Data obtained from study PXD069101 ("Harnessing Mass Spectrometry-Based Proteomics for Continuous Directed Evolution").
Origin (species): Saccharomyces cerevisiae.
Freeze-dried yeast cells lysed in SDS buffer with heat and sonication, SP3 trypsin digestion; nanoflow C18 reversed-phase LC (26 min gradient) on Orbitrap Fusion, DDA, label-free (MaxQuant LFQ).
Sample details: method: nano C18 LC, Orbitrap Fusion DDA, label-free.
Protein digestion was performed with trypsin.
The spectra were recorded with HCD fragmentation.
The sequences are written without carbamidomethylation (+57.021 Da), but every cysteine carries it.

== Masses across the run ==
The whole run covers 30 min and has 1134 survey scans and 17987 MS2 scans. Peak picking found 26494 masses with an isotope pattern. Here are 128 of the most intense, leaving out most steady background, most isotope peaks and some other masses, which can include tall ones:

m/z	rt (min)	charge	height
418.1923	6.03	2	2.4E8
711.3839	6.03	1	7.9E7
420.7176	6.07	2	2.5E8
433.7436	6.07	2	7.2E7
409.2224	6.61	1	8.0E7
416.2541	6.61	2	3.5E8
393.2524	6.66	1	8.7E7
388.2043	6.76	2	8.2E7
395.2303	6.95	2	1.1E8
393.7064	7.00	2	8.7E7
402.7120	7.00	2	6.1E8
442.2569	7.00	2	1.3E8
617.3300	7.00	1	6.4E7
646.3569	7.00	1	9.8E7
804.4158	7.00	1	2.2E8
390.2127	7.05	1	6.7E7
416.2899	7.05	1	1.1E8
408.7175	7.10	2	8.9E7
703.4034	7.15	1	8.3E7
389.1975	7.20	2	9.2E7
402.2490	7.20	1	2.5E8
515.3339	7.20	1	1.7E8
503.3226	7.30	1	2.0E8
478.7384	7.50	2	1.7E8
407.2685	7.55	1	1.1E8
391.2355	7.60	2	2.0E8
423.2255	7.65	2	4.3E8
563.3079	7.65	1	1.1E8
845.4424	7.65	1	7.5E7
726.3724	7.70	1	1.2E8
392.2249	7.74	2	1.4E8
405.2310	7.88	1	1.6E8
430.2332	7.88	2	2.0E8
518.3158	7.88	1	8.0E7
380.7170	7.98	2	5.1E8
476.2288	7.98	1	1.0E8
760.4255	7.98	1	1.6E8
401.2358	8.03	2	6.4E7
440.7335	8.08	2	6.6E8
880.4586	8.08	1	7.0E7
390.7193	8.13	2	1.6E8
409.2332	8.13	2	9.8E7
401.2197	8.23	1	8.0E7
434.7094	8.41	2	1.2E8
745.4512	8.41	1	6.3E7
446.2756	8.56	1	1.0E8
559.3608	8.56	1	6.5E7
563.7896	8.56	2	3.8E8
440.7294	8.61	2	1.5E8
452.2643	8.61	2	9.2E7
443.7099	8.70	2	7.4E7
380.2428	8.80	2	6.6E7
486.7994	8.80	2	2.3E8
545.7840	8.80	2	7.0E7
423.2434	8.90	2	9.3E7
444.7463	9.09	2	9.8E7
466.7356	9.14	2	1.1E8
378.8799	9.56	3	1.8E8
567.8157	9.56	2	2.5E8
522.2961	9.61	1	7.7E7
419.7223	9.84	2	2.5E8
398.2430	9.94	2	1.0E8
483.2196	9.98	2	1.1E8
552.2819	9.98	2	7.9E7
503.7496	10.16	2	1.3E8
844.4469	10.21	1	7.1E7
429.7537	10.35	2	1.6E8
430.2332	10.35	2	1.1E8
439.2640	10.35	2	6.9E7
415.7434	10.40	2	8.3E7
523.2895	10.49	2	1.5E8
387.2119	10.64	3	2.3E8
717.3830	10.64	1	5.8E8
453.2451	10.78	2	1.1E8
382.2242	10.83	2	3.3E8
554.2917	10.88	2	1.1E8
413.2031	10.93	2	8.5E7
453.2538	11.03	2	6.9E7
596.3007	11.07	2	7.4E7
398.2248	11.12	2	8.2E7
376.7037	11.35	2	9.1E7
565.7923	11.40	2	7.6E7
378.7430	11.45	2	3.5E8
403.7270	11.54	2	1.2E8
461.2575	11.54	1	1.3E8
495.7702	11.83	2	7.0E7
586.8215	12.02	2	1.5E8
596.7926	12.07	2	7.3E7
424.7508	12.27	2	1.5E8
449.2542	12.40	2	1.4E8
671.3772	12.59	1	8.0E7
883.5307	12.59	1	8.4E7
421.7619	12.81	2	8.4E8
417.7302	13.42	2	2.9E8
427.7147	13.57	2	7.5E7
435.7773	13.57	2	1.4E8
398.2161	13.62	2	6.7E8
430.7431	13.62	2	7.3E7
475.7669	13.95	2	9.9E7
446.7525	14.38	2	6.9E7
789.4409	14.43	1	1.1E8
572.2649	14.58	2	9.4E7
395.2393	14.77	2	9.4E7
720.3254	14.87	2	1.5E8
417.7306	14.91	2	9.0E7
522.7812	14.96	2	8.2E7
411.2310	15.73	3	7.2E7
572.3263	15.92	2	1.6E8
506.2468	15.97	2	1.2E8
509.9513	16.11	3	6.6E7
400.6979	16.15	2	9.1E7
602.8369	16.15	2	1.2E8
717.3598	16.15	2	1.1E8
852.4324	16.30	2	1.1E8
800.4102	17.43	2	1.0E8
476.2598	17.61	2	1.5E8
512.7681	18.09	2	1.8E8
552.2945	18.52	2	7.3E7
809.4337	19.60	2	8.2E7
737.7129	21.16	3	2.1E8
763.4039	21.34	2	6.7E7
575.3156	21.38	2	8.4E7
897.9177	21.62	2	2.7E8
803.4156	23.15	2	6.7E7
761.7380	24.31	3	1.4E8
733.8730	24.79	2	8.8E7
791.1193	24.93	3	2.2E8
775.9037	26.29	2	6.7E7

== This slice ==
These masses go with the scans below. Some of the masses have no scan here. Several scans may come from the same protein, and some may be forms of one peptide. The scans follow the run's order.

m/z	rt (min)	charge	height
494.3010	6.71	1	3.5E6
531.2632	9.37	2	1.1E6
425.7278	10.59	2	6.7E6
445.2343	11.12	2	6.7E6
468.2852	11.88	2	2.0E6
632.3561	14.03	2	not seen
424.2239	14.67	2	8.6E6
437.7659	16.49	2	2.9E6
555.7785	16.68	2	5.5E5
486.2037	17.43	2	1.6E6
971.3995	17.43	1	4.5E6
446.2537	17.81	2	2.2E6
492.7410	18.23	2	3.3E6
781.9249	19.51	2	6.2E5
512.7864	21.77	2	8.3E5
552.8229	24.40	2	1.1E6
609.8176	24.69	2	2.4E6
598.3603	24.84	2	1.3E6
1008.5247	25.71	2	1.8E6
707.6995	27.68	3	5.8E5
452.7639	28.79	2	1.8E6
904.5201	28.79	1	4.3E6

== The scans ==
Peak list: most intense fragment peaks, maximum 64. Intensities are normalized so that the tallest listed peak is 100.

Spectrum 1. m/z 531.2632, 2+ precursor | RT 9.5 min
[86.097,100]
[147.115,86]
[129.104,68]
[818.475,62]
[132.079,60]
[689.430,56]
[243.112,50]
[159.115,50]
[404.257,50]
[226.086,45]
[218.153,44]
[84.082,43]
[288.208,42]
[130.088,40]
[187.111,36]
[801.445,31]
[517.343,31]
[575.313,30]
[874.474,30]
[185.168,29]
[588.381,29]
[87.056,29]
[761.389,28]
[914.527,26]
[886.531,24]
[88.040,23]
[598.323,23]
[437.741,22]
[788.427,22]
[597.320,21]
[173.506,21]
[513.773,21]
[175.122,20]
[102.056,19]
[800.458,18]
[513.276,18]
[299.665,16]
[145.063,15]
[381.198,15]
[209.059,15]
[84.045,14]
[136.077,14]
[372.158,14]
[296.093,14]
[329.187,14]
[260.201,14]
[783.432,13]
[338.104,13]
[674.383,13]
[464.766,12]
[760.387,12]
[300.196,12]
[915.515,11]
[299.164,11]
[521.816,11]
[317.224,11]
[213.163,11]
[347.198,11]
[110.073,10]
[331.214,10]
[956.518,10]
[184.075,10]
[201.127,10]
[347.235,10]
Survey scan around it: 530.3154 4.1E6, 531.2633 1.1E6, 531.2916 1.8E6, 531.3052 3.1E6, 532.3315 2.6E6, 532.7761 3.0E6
Ranked matches:
1. SGENVDIEAK (prob. 0.99)
Protein: Single-stranded nucleic acid-binding protein (SBP1, P10080)
Annotation: {"84.045": "immonium E-H2O", "84.082": "immonium K-NH3", "86.097": "immonium L/I", "87.056": "immonium N", "88.040": "immonium D", "102.056": "immonium E", "129.104": "y_1-H2O+", "130.088": "y_1-NH3+", "145.063": "b_2+", "147.115": "y_1+", "201.127": "y_2-NH3+", "218.153": "y_2+", "329.187": "y_3-H2O+", "347.198": "y_3+", "575.313": "y_5+", "674.383": "y_6+", "788.427": "y_7+"}

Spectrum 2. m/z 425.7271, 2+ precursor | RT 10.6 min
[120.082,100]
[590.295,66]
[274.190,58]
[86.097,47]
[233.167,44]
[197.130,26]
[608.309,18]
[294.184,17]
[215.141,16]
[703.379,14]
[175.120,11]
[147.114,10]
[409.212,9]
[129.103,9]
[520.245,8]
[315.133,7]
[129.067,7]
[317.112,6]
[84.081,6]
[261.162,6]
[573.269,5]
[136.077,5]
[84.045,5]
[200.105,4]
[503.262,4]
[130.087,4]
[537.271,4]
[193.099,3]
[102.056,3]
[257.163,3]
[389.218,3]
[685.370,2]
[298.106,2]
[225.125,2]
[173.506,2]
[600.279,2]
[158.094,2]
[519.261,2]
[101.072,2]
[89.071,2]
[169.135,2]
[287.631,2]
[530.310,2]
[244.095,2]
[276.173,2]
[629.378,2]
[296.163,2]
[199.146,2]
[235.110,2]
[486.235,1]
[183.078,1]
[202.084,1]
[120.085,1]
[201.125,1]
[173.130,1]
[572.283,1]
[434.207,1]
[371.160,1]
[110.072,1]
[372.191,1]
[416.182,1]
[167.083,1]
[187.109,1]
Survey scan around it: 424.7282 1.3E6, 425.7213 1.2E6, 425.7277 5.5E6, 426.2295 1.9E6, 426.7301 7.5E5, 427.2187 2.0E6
Ranked matches:
1. FLSNDVR (prob. 0.99)
Protein: Phosphoribosylaminoimidazole-succinocarboxamide synthase (ADE1, P27616)
Annotation: {"86.097": "immonium L/I", "120.082": "immonium F", "158.094": "y_1-NH3+", "173.130": "internal LS-CO", "175.120": "y_1+", "201.125": "internal LS", "202.084": "internal SN", "233.167": "a_2+", "257.163": "y_2-NH3+", "261.162": "b_2+", "274.190": "y_2+", "317.112": "internal SND", "372.191": "y_3-NH3+", "389.218": "y_3+", "416.182": "internal SNDV", "486.235": "y_4-NH3+", "503.262": "y_4+", "572.283": "y_5-H2O+", "573.269": "y_5-NH3+", "590.295": "y_5+", "685.370": "y_6-H2O+", "703.379": "y_6+"}

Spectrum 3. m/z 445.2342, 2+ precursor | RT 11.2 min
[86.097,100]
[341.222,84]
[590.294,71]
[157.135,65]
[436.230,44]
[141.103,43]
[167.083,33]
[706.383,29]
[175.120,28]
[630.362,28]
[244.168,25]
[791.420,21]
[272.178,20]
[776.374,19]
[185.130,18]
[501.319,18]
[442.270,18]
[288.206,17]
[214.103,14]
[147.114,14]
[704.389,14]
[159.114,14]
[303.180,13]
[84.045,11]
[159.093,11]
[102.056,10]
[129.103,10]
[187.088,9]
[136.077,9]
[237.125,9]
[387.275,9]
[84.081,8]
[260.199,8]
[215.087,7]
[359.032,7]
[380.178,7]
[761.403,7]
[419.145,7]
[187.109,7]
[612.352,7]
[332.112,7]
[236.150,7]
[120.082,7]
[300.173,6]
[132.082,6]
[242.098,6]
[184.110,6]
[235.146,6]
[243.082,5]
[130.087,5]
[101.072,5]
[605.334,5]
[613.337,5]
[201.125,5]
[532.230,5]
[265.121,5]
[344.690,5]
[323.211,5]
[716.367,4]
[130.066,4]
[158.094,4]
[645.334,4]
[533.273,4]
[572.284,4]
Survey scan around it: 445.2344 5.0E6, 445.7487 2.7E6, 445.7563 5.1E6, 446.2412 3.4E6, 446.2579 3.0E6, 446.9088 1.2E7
Ranked matches:
1. QMENVLR (prob. 0.90)
Protein: Eukaryotic translation initiation factor 2 subunit beta (SUI3, P09064)
Annotation: {"84.045": "immonium E-H2O", "86.097": "immonium L/I", "101.072": "a_1+", "102.056": "immonium E", "158.094": "y_1-NH3+", "175.120": "y_1+", "242.098": "b_2-H2O+", "243.082": "b_2-NH3+", "288.206": "y_2+", "387.275": "y_3+", "436.230": "p-H2O++", "501.319": "y_4+", "612.352": "y_5-H2O+", "613.337": "y_5-NH3+", "630.362": "y_5+", "761.403": "y_6+"}
Looks chimeric with: ALTYTPPK (2+), giving y_1+ 147.114, b_2+ 185.130, y_2+ 244.168, y_3+ 341.222, y_4+ 442.270, y_5+ 605.334, y_6+ 706.383

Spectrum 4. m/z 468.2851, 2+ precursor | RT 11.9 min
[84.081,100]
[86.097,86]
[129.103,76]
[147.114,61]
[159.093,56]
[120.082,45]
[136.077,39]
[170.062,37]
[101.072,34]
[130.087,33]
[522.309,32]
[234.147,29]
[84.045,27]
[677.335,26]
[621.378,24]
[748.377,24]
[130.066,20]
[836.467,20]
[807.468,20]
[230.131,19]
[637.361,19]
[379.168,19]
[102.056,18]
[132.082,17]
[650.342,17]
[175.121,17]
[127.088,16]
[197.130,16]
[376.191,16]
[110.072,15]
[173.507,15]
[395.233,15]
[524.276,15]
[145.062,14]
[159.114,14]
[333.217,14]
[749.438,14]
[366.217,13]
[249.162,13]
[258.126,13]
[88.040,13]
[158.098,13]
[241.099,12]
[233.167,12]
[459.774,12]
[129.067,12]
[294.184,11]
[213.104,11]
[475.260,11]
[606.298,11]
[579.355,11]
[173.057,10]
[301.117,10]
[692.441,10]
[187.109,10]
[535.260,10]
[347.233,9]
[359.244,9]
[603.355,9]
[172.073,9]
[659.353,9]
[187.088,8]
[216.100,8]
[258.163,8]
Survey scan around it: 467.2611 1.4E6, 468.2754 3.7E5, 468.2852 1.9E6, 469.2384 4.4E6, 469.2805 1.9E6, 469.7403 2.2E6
Ranked matches:
1. KDIFVVSK (prob. 0.99)
Protein: NADPH-dependent aldose reductase GRE3 (GRE3, P38715)
Annotation: {"84.081": "immonium K-NH3", "86.097": "immonium L/I", "88.040": "immonium D", "120.082": "immonium F", "129.103": "y_1-H2O+", "130.087": "y_1-NH3+", "147.114": "y_1+", "234.147": "y_2+", "333.217": "y_3+", "376.191": "internal DIF", "395.233": "b_7++", "459.774": "p-NH3++", "475.260": "internal DIFV", "579.355": "y_5+", "603.355": "b_5+", "692.441": "y_6+", "807.468": "y_7+"}

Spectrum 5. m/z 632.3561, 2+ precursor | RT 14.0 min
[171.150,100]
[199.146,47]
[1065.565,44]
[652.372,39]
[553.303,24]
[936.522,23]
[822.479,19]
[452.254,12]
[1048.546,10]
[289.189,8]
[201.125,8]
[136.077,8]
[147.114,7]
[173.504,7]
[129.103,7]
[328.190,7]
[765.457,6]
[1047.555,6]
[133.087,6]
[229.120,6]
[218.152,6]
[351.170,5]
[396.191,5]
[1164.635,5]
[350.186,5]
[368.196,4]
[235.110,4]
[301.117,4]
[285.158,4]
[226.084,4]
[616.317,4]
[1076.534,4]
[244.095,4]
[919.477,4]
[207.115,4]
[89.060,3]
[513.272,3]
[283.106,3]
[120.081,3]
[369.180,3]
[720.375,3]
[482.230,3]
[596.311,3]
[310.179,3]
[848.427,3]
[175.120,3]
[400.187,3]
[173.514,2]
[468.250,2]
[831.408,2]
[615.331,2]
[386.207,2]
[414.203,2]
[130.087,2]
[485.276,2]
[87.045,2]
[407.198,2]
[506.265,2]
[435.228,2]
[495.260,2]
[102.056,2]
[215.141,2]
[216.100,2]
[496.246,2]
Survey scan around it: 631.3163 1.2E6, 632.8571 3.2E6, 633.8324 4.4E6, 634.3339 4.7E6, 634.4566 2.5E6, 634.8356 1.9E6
Ranked matches:
1. VVENGIVTYAAK (prob. 0.99)
Protein: Peroxiredoxin AHP1 (AHP1, P38013)
Annotation: {"102.056": "immonium E", "129.103": "y_1-H2O+", "130.087": "y_1-NH3+", "136.077": "immonium Y", "147.114": "y_1+", "171.150": "a_2+", "199.146": "b_2+", "201.125": "y_2-NH3+", "207.115": "internal YA-CO", "216.100": "internal EN-CO", "218.152": "y_2+", "226.084": "internal EN-H2O", "229.120": "internal VE", "235.110": "internal YA", "244.095": "internal EN", "283.106": "internal ENG-H2O", "285.158": "internal NGI", "289.189": "y_3+", "301.117": "internal ENG", "310.179": "b_3-H2O+", "328.190": "b_3+", "400.187": "internal VENG", "407.198": "internal TYAA", "414.203": "internal ENGI", "435.228": "y_4-NH3+", "452.254": "y_4+", "482.230": "b_5-NH3+", "553.303": "y_5+", "652.372": "y_6+", "765.457": "y_7+", "822.479": "y_8+", "936.522": "y_9+", "1047.555": "y_10-H2O+", "1048.546": "y_10-NH3+", "1065.565": "y_10+", "1164.635": "y_11+"}

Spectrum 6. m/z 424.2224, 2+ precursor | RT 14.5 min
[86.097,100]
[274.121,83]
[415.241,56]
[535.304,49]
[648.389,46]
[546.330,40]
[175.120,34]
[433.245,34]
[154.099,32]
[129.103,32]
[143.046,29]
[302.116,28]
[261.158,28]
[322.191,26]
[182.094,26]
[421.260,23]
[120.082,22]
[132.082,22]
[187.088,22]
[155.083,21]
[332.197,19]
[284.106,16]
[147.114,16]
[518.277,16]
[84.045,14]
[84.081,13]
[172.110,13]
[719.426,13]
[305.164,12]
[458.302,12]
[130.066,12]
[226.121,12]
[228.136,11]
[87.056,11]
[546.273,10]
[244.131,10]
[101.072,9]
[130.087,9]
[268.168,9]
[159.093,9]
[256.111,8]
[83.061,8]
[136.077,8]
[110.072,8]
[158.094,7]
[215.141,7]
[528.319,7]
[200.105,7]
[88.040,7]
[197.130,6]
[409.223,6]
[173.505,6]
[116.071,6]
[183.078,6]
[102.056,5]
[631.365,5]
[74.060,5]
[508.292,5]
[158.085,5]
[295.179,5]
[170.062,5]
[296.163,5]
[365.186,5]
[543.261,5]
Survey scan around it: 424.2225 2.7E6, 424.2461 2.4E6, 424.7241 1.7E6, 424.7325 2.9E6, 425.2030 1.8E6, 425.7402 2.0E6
Ranked matches:
1. DWLTANK (prob. 0.99)
Protein: Phosphoribosylaminoimidazole-succinocarboxamide synthase (ADE1, P27616)
Annotation: {"74.060": "immonium T", "84.081": "immonium K-NH3", "86.097": "immonium L/I", "87.056": "immonium N", "88.040": "a_1+", "129.103": "y_1-H2O+", "130.087": "y_1-NH3+", "147.114": "y_1+", "159.093": "immonium W", "244.131": "y_2-NH3+", "261.158": "y_2+", "274.121": "a_2+", "284.106": "b_2-H2O+", "302.116": "b_2+", "332.197": "y_3+", "433.245": "y_4+", "528.319": "y_5-H2O+", "546.330": "y_5+"}
Looks chimeric with: QALNVFR (2+), giving y_1+ 175.120, b_2+ 200.105, y_2+ 322.191, y_3+ 421.260, y_4+ 535.304, y_5+ 648.389, y_6+ 719.426

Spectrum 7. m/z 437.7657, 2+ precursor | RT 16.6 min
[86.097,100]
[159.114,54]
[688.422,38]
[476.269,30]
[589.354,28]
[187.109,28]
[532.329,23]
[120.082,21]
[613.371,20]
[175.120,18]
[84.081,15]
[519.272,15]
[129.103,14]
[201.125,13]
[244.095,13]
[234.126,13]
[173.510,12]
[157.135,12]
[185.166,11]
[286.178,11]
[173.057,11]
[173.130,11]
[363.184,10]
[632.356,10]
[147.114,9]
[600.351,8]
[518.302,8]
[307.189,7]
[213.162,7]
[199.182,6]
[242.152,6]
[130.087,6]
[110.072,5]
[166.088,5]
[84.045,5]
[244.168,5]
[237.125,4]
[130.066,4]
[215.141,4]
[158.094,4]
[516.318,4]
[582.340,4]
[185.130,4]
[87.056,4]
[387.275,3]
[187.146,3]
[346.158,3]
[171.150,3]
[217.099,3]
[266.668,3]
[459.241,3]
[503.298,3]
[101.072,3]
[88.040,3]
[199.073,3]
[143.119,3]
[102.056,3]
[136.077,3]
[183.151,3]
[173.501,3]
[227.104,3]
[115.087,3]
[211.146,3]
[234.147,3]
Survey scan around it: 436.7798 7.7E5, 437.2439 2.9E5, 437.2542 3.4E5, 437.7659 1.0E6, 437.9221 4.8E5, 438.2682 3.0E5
Ranked matches:
1. SVVIIGMR (prob. 0.99)
Protein: Pentafunctional AROM polypeptide (ARO1, P08566)
Annotation: {"86.097": "immonium L/I", "158.094": "y_1-NH3+", "159.114": "a_2+", "175.120": "y_1+", "185.166": "internal VI-CO", "187.109": "b_2+", "213.162": "internal VI", "286.178": "b_3+", "346.158": "y_3-NH3+", "363.184": "y_3+", "459.241": "y_4-NH3+", "476.269": "y_4+", "589.354": "y_5+", "688.422": "y_6+"}

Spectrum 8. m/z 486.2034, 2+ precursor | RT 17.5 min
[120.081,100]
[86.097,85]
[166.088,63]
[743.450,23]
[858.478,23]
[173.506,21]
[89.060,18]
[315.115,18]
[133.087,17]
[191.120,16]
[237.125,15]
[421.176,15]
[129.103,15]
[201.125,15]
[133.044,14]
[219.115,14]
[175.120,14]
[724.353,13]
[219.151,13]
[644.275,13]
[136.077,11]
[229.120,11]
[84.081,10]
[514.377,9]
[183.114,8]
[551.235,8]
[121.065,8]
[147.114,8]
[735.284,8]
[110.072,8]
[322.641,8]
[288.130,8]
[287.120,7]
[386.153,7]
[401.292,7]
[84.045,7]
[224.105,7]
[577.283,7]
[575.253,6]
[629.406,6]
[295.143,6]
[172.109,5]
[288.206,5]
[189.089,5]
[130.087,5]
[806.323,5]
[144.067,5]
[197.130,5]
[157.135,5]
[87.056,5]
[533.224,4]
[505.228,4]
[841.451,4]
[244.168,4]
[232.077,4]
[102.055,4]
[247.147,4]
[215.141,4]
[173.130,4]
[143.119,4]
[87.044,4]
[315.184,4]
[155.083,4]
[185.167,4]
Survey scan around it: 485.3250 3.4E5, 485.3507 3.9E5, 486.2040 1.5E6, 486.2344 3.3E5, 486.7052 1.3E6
Ranked matches:
1. FASDPGCAF (prob. 0.98)
Protein: Peroxiredoxin AHP1 (AHP1, P38013)
Annotation: {"120.081": "immonium F", "133.044": "immonium C(cam)", "166.088": "y_1+", "191.120": "a_2+", "219.115": "b_2+", "237.125": "y_2+", "315.115": "internal PGC", "386.153": "internal PGCA", "421.176": "b_4+", "551.235": "y_5+", "575.253": "b_6+", "735.284": "b_7+", "806.323": "b_8+"}

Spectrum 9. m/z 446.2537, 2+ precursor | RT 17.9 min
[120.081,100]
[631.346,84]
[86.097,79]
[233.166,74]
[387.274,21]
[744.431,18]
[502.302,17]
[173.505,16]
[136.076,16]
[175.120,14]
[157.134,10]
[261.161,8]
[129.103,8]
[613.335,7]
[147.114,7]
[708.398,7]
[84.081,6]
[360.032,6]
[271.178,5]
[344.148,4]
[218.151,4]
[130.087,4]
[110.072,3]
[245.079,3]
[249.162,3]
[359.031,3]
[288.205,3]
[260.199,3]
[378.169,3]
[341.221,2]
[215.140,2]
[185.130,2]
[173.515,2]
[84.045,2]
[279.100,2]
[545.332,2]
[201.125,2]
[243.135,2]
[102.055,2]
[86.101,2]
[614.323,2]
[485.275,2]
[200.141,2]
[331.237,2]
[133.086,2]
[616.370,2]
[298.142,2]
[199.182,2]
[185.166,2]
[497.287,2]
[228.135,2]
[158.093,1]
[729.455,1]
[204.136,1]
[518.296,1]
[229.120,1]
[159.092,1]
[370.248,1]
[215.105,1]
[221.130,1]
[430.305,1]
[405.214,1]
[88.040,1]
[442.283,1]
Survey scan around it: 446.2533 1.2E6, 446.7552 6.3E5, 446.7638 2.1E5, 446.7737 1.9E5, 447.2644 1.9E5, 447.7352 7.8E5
Ranked matches:
1. FIEDVLR (prob. 0.99)
Protein: Myosin light chain 1 (MLC1, P53141)
Annotation: {"84.045": "immonium E-H2O", "86.097": "immonium L/I", "88.040": "immonium D", "102.055": "immonium E", "120.081": "immonium F", "158.093": "y_1-NH3+", "175.120": "y_1+", "215.105": "internal DV", "215.140": "internal IE-CO", "233.166": "a_2+", "243.135": "internal IE", "245.079": "internal ED", "261.161": "b_2+", "271.178": "y_2-NH3+", "288.205": "y_2+", "344.148": "internal EDV", "370.248": "y_3-NH3+", "387.274": "y_3+", "485.275": "y_4-NH3+", "502.302": "y_4+", "613.335": "y_5-H2O+", "614.323": "y_5-NH3+", "631.346": "y_5+", "744.431": "y_6+"}

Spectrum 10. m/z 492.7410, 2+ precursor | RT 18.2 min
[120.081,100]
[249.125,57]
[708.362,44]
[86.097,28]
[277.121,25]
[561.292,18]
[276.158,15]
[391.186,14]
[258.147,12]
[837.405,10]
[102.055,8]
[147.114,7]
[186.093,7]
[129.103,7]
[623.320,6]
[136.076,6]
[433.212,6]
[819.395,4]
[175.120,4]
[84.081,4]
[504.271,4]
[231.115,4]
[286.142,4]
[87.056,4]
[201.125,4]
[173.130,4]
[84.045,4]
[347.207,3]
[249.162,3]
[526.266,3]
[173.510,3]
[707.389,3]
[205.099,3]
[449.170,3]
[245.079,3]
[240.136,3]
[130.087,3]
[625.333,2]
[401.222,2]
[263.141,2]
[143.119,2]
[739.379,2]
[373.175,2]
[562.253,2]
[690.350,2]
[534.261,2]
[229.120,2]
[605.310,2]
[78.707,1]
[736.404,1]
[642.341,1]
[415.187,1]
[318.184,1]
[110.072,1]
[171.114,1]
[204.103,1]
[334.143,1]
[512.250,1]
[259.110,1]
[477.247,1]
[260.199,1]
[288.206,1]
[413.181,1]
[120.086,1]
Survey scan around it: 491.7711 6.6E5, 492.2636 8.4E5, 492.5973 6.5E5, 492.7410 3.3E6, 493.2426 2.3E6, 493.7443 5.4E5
Ranked matches:
1. FEFGIDEK (prob. 0.99)
Protein: Phosphoribosylaminoimidazole-succinocarboxamide synthase (ADE1, P27616)
Annotation: {"84.045": "immonium E-H2O", "84.081": "immonium K-NH3", "86.097": "immonium L/I", "102.055": "immonium E", "120.081": "immonium F", "129.103": "y_1-H2O+", "130.087": "y_1-NH3+", "143.119": "internal GI-CO", "147.114": "y_1+", "171.114": "internal GI", "201.125": "internal ID-CO", "205.099": "internal FG", "229.120": "internal ID", "245.079": "internal DE", "249.125": "a_2+", "258.147": "y_2-H2O+", "259.110": "b_2-H2O+", "276.158": "y_2+", "277.121": "b_2+", "286.142": "internal GID", "318.184": "internal FGI", "334.143": "internal EFG", "373.175": "y_3-H2O+", "391.186": "y_3+", "415.187": "internal GIDE", "433.212": "internal FGID", "504.271": "y_4+", "561.292": "y_5+", "690.350": "y_6-H2O+", "708.362": "y_6+", "819.395": "y_7-H2O+", "837.405": "y_7+"}

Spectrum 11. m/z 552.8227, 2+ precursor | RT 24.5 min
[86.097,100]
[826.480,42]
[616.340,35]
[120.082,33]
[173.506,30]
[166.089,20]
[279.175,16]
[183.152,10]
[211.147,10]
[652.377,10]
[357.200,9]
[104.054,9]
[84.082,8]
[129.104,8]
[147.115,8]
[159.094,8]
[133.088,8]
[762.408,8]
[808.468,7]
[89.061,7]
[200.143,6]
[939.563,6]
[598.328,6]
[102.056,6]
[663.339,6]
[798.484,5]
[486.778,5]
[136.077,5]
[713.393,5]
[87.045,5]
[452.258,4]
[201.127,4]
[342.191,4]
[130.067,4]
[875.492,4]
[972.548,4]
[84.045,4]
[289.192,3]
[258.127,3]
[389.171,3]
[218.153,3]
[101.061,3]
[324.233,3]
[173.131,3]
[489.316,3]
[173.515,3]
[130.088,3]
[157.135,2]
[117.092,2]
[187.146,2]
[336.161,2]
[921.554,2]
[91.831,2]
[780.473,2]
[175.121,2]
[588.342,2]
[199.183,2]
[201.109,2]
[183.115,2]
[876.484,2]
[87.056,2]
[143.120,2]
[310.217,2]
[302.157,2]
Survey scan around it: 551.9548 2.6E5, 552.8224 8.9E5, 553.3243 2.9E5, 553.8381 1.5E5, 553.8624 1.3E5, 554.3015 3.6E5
Ranked matches:
1. KATDSIPIIF (prob. 0.99)
Protein: Pentafunctional AROM polypeptide (ARO1, P08566)
Annotation: {"84.082": "immonium K-NH3", "86.097": "immonium L/I", "120.082": "immonium F", "166.089": "y_1+", "173.131": "internal SI-CO", "183.115": "b_2-NH3+", "183.152": "internal IP-CO", "200.143": "b_2+", "201.127": "internal SI", "211.147": "internal IP", "279.175": "y_2+", "324.233": "internal IPI", "357.200": "b_7++", "489.316": "y_4+", "588.342": "a_6+", "598.328": "b_6-H2O+", "616.340": "b_6+", "713.393": "b_7+", "798.484": "a_8+", "808.468": "b_8-H2O+", "826.480": "b_8+", "921.554": "b_9-H2O+", "939.563": "b_9+"}

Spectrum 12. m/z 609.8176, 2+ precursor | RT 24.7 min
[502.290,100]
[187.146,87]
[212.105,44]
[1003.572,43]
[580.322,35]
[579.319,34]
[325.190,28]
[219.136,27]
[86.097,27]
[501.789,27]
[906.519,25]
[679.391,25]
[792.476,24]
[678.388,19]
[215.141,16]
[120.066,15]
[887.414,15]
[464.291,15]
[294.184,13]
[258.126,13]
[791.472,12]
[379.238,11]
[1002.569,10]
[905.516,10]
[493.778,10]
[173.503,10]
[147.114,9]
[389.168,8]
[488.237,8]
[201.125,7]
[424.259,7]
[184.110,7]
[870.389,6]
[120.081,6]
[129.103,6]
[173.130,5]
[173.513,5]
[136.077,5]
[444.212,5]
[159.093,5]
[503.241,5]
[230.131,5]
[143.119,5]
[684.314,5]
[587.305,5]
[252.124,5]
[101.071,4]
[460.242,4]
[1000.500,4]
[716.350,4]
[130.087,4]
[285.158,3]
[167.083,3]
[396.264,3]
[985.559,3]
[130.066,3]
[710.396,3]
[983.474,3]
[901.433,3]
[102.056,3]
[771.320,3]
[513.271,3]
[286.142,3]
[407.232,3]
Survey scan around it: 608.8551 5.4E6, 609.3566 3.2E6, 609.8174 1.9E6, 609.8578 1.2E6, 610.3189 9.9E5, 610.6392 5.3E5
Ranked matches:
1. WAMVVENGIVT (prob. 0.99)
Protein: Peroxiredoxin AHP1 (AHP1, P38013)
Annotation: {"86.097": "immonium L/I", "102.056": "y_1-H2O+", "120.066": "y_1+", "159.093": "immonium W", "201.125": "y_2-H2O+", "219.136": "y_2+", "230.131": "a_2+", "258.126": "b_2+", "389.168": "b_3+", "460.242": "a_4+", "488.237": "b_4+", "587.305": "b_5+", "716.350": "b_6+", "870.389": "b_8-NH3+", "887.414": "b_8+", "983.474": "b_9-NH3+", "1000.500": "b_9+"}

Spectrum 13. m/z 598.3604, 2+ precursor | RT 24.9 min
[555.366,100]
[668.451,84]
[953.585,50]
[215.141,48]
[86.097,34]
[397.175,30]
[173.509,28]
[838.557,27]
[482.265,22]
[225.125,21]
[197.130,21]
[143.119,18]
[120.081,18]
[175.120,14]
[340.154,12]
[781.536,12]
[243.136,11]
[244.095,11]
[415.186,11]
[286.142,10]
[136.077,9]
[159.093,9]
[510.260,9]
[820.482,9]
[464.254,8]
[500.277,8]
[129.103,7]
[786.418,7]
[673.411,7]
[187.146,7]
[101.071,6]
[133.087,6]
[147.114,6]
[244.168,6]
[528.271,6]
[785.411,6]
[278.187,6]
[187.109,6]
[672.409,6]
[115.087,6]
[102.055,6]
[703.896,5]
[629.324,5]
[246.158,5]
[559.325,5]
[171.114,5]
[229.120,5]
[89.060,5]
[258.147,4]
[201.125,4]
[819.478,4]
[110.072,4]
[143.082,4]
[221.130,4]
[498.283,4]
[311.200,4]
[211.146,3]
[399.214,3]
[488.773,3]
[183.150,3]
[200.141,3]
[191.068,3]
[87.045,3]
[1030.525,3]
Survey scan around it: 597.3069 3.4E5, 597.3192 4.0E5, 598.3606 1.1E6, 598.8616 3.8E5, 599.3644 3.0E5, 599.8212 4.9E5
Ranked matches:
1. ELDGILPLVAR (prob. 0.99)
Protein: Phosphoribosylaminoimidazole-succinocarboxamide synthase (ADE1, P27616)
Annotation: {"86.097": "immonium L/I", "102.055": "a_1+", "143.119": "internal GI-CO", "171.114": "internal GI", "175.120": "y_1+", "183.150": "internal LP-CO", "201.125": "internal LD-CO", "211.146": "internal LP", "215.141": "a_2+", "225.125": "b_2-H2O+", "229.120": "internal LD", "243.136": "b_2+", "246.158": "y_2+", "278.187": "y_5++", "286.142": "internal LDG", "340.154": "b_3-H2O+", "397.175": "b_4-H2O+", "415.186": "b_4+", "500.277": "a_5+", "510.260": "b_5-H2O+", "528.271": "b_5+", "555.366": "y_5+", "668.451": "y_6+", "781.536": "y_7+", "838.557": "y_8+", "953.585": "y_9+"}

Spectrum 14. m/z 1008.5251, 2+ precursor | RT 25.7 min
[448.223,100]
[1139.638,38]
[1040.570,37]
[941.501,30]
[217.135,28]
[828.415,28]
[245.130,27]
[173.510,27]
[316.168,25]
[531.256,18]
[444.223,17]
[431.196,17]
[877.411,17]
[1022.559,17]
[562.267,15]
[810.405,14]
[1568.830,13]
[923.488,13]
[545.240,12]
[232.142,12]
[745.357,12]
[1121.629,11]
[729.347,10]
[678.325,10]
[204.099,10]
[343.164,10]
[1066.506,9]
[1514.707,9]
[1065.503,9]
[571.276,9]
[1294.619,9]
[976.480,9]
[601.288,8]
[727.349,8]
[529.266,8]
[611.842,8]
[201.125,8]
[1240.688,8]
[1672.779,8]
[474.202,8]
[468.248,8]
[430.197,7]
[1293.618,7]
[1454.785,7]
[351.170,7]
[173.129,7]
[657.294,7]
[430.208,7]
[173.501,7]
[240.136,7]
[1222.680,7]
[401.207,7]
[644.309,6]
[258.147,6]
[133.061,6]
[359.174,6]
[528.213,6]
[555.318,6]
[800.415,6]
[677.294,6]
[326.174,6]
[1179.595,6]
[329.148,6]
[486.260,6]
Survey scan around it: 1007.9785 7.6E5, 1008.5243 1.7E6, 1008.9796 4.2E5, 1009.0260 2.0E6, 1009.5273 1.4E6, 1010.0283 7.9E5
Ranked matches:
1. EKEVDQVIVVTVDNPFAN (prob. 0.99)
Protein: Peroxiredoxin AHP1 (AHP1, P38013)
Annotation: {"133.061": "y_1+", "173.129": "internal VT-CO", "201.125": "internal VT", "204.099": "y_2+", "217.135": "internal PF-CO", "240.136": "b_2-H2O+", "245.130": "internal PF", "258.147": "b_2+", "316.168": "internal PFA", "329.148": "internal VDN", "343.164": "internal VDQ", "351.170": "y_3+", "359.174": "internal NPF", "430.197": "internal TVDN", "431.196": "y_4-NH3+", "448.223": "y_4+", "468.248": "b_4-H2O+", "474.202": "internal DNPF", "486.260": "b_4+", "545.240": "y_5-NH3+", "562.267": "y_5+", "601.288": "b_5+", "611.842": "b_11-H2O++", "677.294": "y_6+", "729.347": "b_6+", "800.415": "a_7+", "810.405": "b_7-H2O+", "828.415": "b_7+", "877.411": "y_8+", "923.488": "b_8-H2O+", "941.501": "b_8+", "976.480": "y_9+", "1022.559": "b_9-H2O+", "1040.570": "b_9+", "1121.629": "b_10-H2O+", "1139.638": "b_10+", "1222.680": "b_11-H2O+", "1240.688": "b_11+", "1454.785": "b_13+", "1568.830": "b_14+"}

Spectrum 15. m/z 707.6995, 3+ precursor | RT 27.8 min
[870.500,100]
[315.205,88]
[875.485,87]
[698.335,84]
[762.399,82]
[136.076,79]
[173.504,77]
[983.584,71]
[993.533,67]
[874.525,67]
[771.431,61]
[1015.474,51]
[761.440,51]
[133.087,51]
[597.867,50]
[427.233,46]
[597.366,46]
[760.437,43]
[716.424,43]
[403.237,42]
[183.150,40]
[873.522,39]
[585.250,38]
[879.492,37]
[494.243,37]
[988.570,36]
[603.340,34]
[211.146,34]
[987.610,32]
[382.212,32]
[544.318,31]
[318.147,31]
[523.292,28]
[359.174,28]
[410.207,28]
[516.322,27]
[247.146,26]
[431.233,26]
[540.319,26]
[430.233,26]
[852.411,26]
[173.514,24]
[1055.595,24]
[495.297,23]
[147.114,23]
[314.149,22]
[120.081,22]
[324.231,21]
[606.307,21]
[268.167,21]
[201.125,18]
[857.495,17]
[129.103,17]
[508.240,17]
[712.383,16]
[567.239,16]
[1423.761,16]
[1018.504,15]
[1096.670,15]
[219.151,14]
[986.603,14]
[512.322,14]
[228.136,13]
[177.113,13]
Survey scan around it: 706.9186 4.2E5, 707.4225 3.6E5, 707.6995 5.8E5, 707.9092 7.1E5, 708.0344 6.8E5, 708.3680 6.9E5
Ranked matches:
1. CTVSHIPGYINYLDELVK (prob. 0.99)
Protein: Peroxiredoxin AHP1 (AHP1, P38013)
Annotation: {"129.103": "y_1-H2O+", "136.076": "immonium Y", "147.114": "y_1+", "268.167": "internal IPG", "318.147": "internal PGY", "431.233": "internal IPGY", "508.240": "b_9++", "567.239": "b_5-H2O+", "585.250": "b_5+", "603.340": "y_5+", "698.335": "b_6+", "712.383": "y_12++", "716.424": "y_6+", "852.411": "b_8+", "879.492": "y_7+", "993.533": "y_8+", "1015.474": "b_9+", "1423.761": "y_12+"}

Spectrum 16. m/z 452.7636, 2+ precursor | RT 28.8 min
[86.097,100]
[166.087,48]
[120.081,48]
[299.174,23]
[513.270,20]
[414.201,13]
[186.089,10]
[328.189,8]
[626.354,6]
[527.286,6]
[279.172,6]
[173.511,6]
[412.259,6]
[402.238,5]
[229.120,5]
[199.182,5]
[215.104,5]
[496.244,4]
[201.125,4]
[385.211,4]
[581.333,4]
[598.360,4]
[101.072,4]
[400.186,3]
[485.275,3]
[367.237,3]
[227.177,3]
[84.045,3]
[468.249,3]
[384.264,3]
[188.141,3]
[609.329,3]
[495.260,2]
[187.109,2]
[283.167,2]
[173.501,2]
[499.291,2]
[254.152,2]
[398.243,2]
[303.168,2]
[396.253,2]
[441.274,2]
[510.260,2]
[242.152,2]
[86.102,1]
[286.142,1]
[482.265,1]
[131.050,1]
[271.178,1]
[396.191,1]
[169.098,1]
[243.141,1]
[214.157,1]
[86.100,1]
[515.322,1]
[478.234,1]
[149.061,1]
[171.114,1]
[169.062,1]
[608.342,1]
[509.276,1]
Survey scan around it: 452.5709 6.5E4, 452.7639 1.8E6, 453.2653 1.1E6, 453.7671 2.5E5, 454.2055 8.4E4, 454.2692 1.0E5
Ranked matches:
1. VDIGQIIF (prob. 0.99)
Protein: Large ribosomal subunit protein uL16 (RPL10, P41805)
Annotation: {"84.045": "immonium Q-NH3", "86.097": "immonium L/I", "101.072": "immonium Q", "120.081": "immonium F", "166.087": "y_1+", "171.114": "internal IG", "186.089": "internal GQ", "187.109": "a_2+", "199.182": "internal II-CO", "201.125": "internal DI-CO", "214.157": "internal QI-CO", "215.104": "b_2+", "227.177": "internal II", "229.120": "internal DI", "242.152": "internal QI", "279.172": "y_2+", "286.142": "internal DIG", "299.174": "internal IGQ", "328.189": "b_3+", "385.211": "b_4+", "412.259": "internal IGQI", "414.201": "internal DIGQ", "485.275": "a_5+", "495.260": "b_5-H2O+", "496.244": "b_5-NH3+", "513.270": "b_5+", "598.360": "a_6+", "608.342": "b_6-H2O+", "609.329": "b_6-NH3+", "626.354": "b_6+"}

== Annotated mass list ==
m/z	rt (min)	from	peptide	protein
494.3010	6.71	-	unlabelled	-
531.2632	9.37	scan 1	SGENVDIEAK	SBP1
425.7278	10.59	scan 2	FLSNDVR	ADE1
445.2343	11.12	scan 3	QMENVLR	SUI3
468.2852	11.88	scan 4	KDIFVVSK	GRE3
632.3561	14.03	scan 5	VVENGIVTYAAK	AHP1
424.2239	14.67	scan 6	DWLTANK	ADE1
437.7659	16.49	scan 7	SVVIIGMR	ARO1
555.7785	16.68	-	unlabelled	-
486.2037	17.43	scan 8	FASDPGCAF	AHP1
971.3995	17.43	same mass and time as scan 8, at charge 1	FASDPGCAF	AHP1
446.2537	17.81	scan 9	FIEDVLR	MLC1
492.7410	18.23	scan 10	FEFGIDEK	ADE1
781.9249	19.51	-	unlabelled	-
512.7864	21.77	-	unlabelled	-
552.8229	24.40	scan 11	KATDSIPIIF	ARO1
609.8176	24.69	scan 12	WAMVVENGIVT	AHP1
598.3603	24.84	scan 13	ELDGILPLVAR	ADE1
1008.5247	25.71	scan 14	EKEVDQVIVVTVDNPFAN	AHP1
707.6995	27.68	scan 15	CTVSHIPGYINYLDELVK	AHP1
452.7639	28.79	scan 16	VDIGQIIF	RPL10
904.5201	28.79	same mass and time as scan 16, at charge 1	VDIGQIIF	RPL10

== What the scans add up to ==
- Scans 2, 6, 10 and 13: 4 peptides of Phosphoribosylaminoimidazole-succinocarboxamide synthase (ADE1, P27616). These scans cover residues 7-17, 67-73, 218-225 and 265-271 of its 306 residues.
- Scans 5, 8, 12, 14 and 15: 5 peptides of Peroxiredoxin AHP1 (AHP1, P38013). These scans cover residues 62-97, 114-122 and 142-156 of its 176 residues.
- Scans 7 and 11: 2 peptides of Pentafunctional AROM polypeptide (ARO1, P08566). These scans cover residues 890-897 and 1127-1136 of its 1588 residues.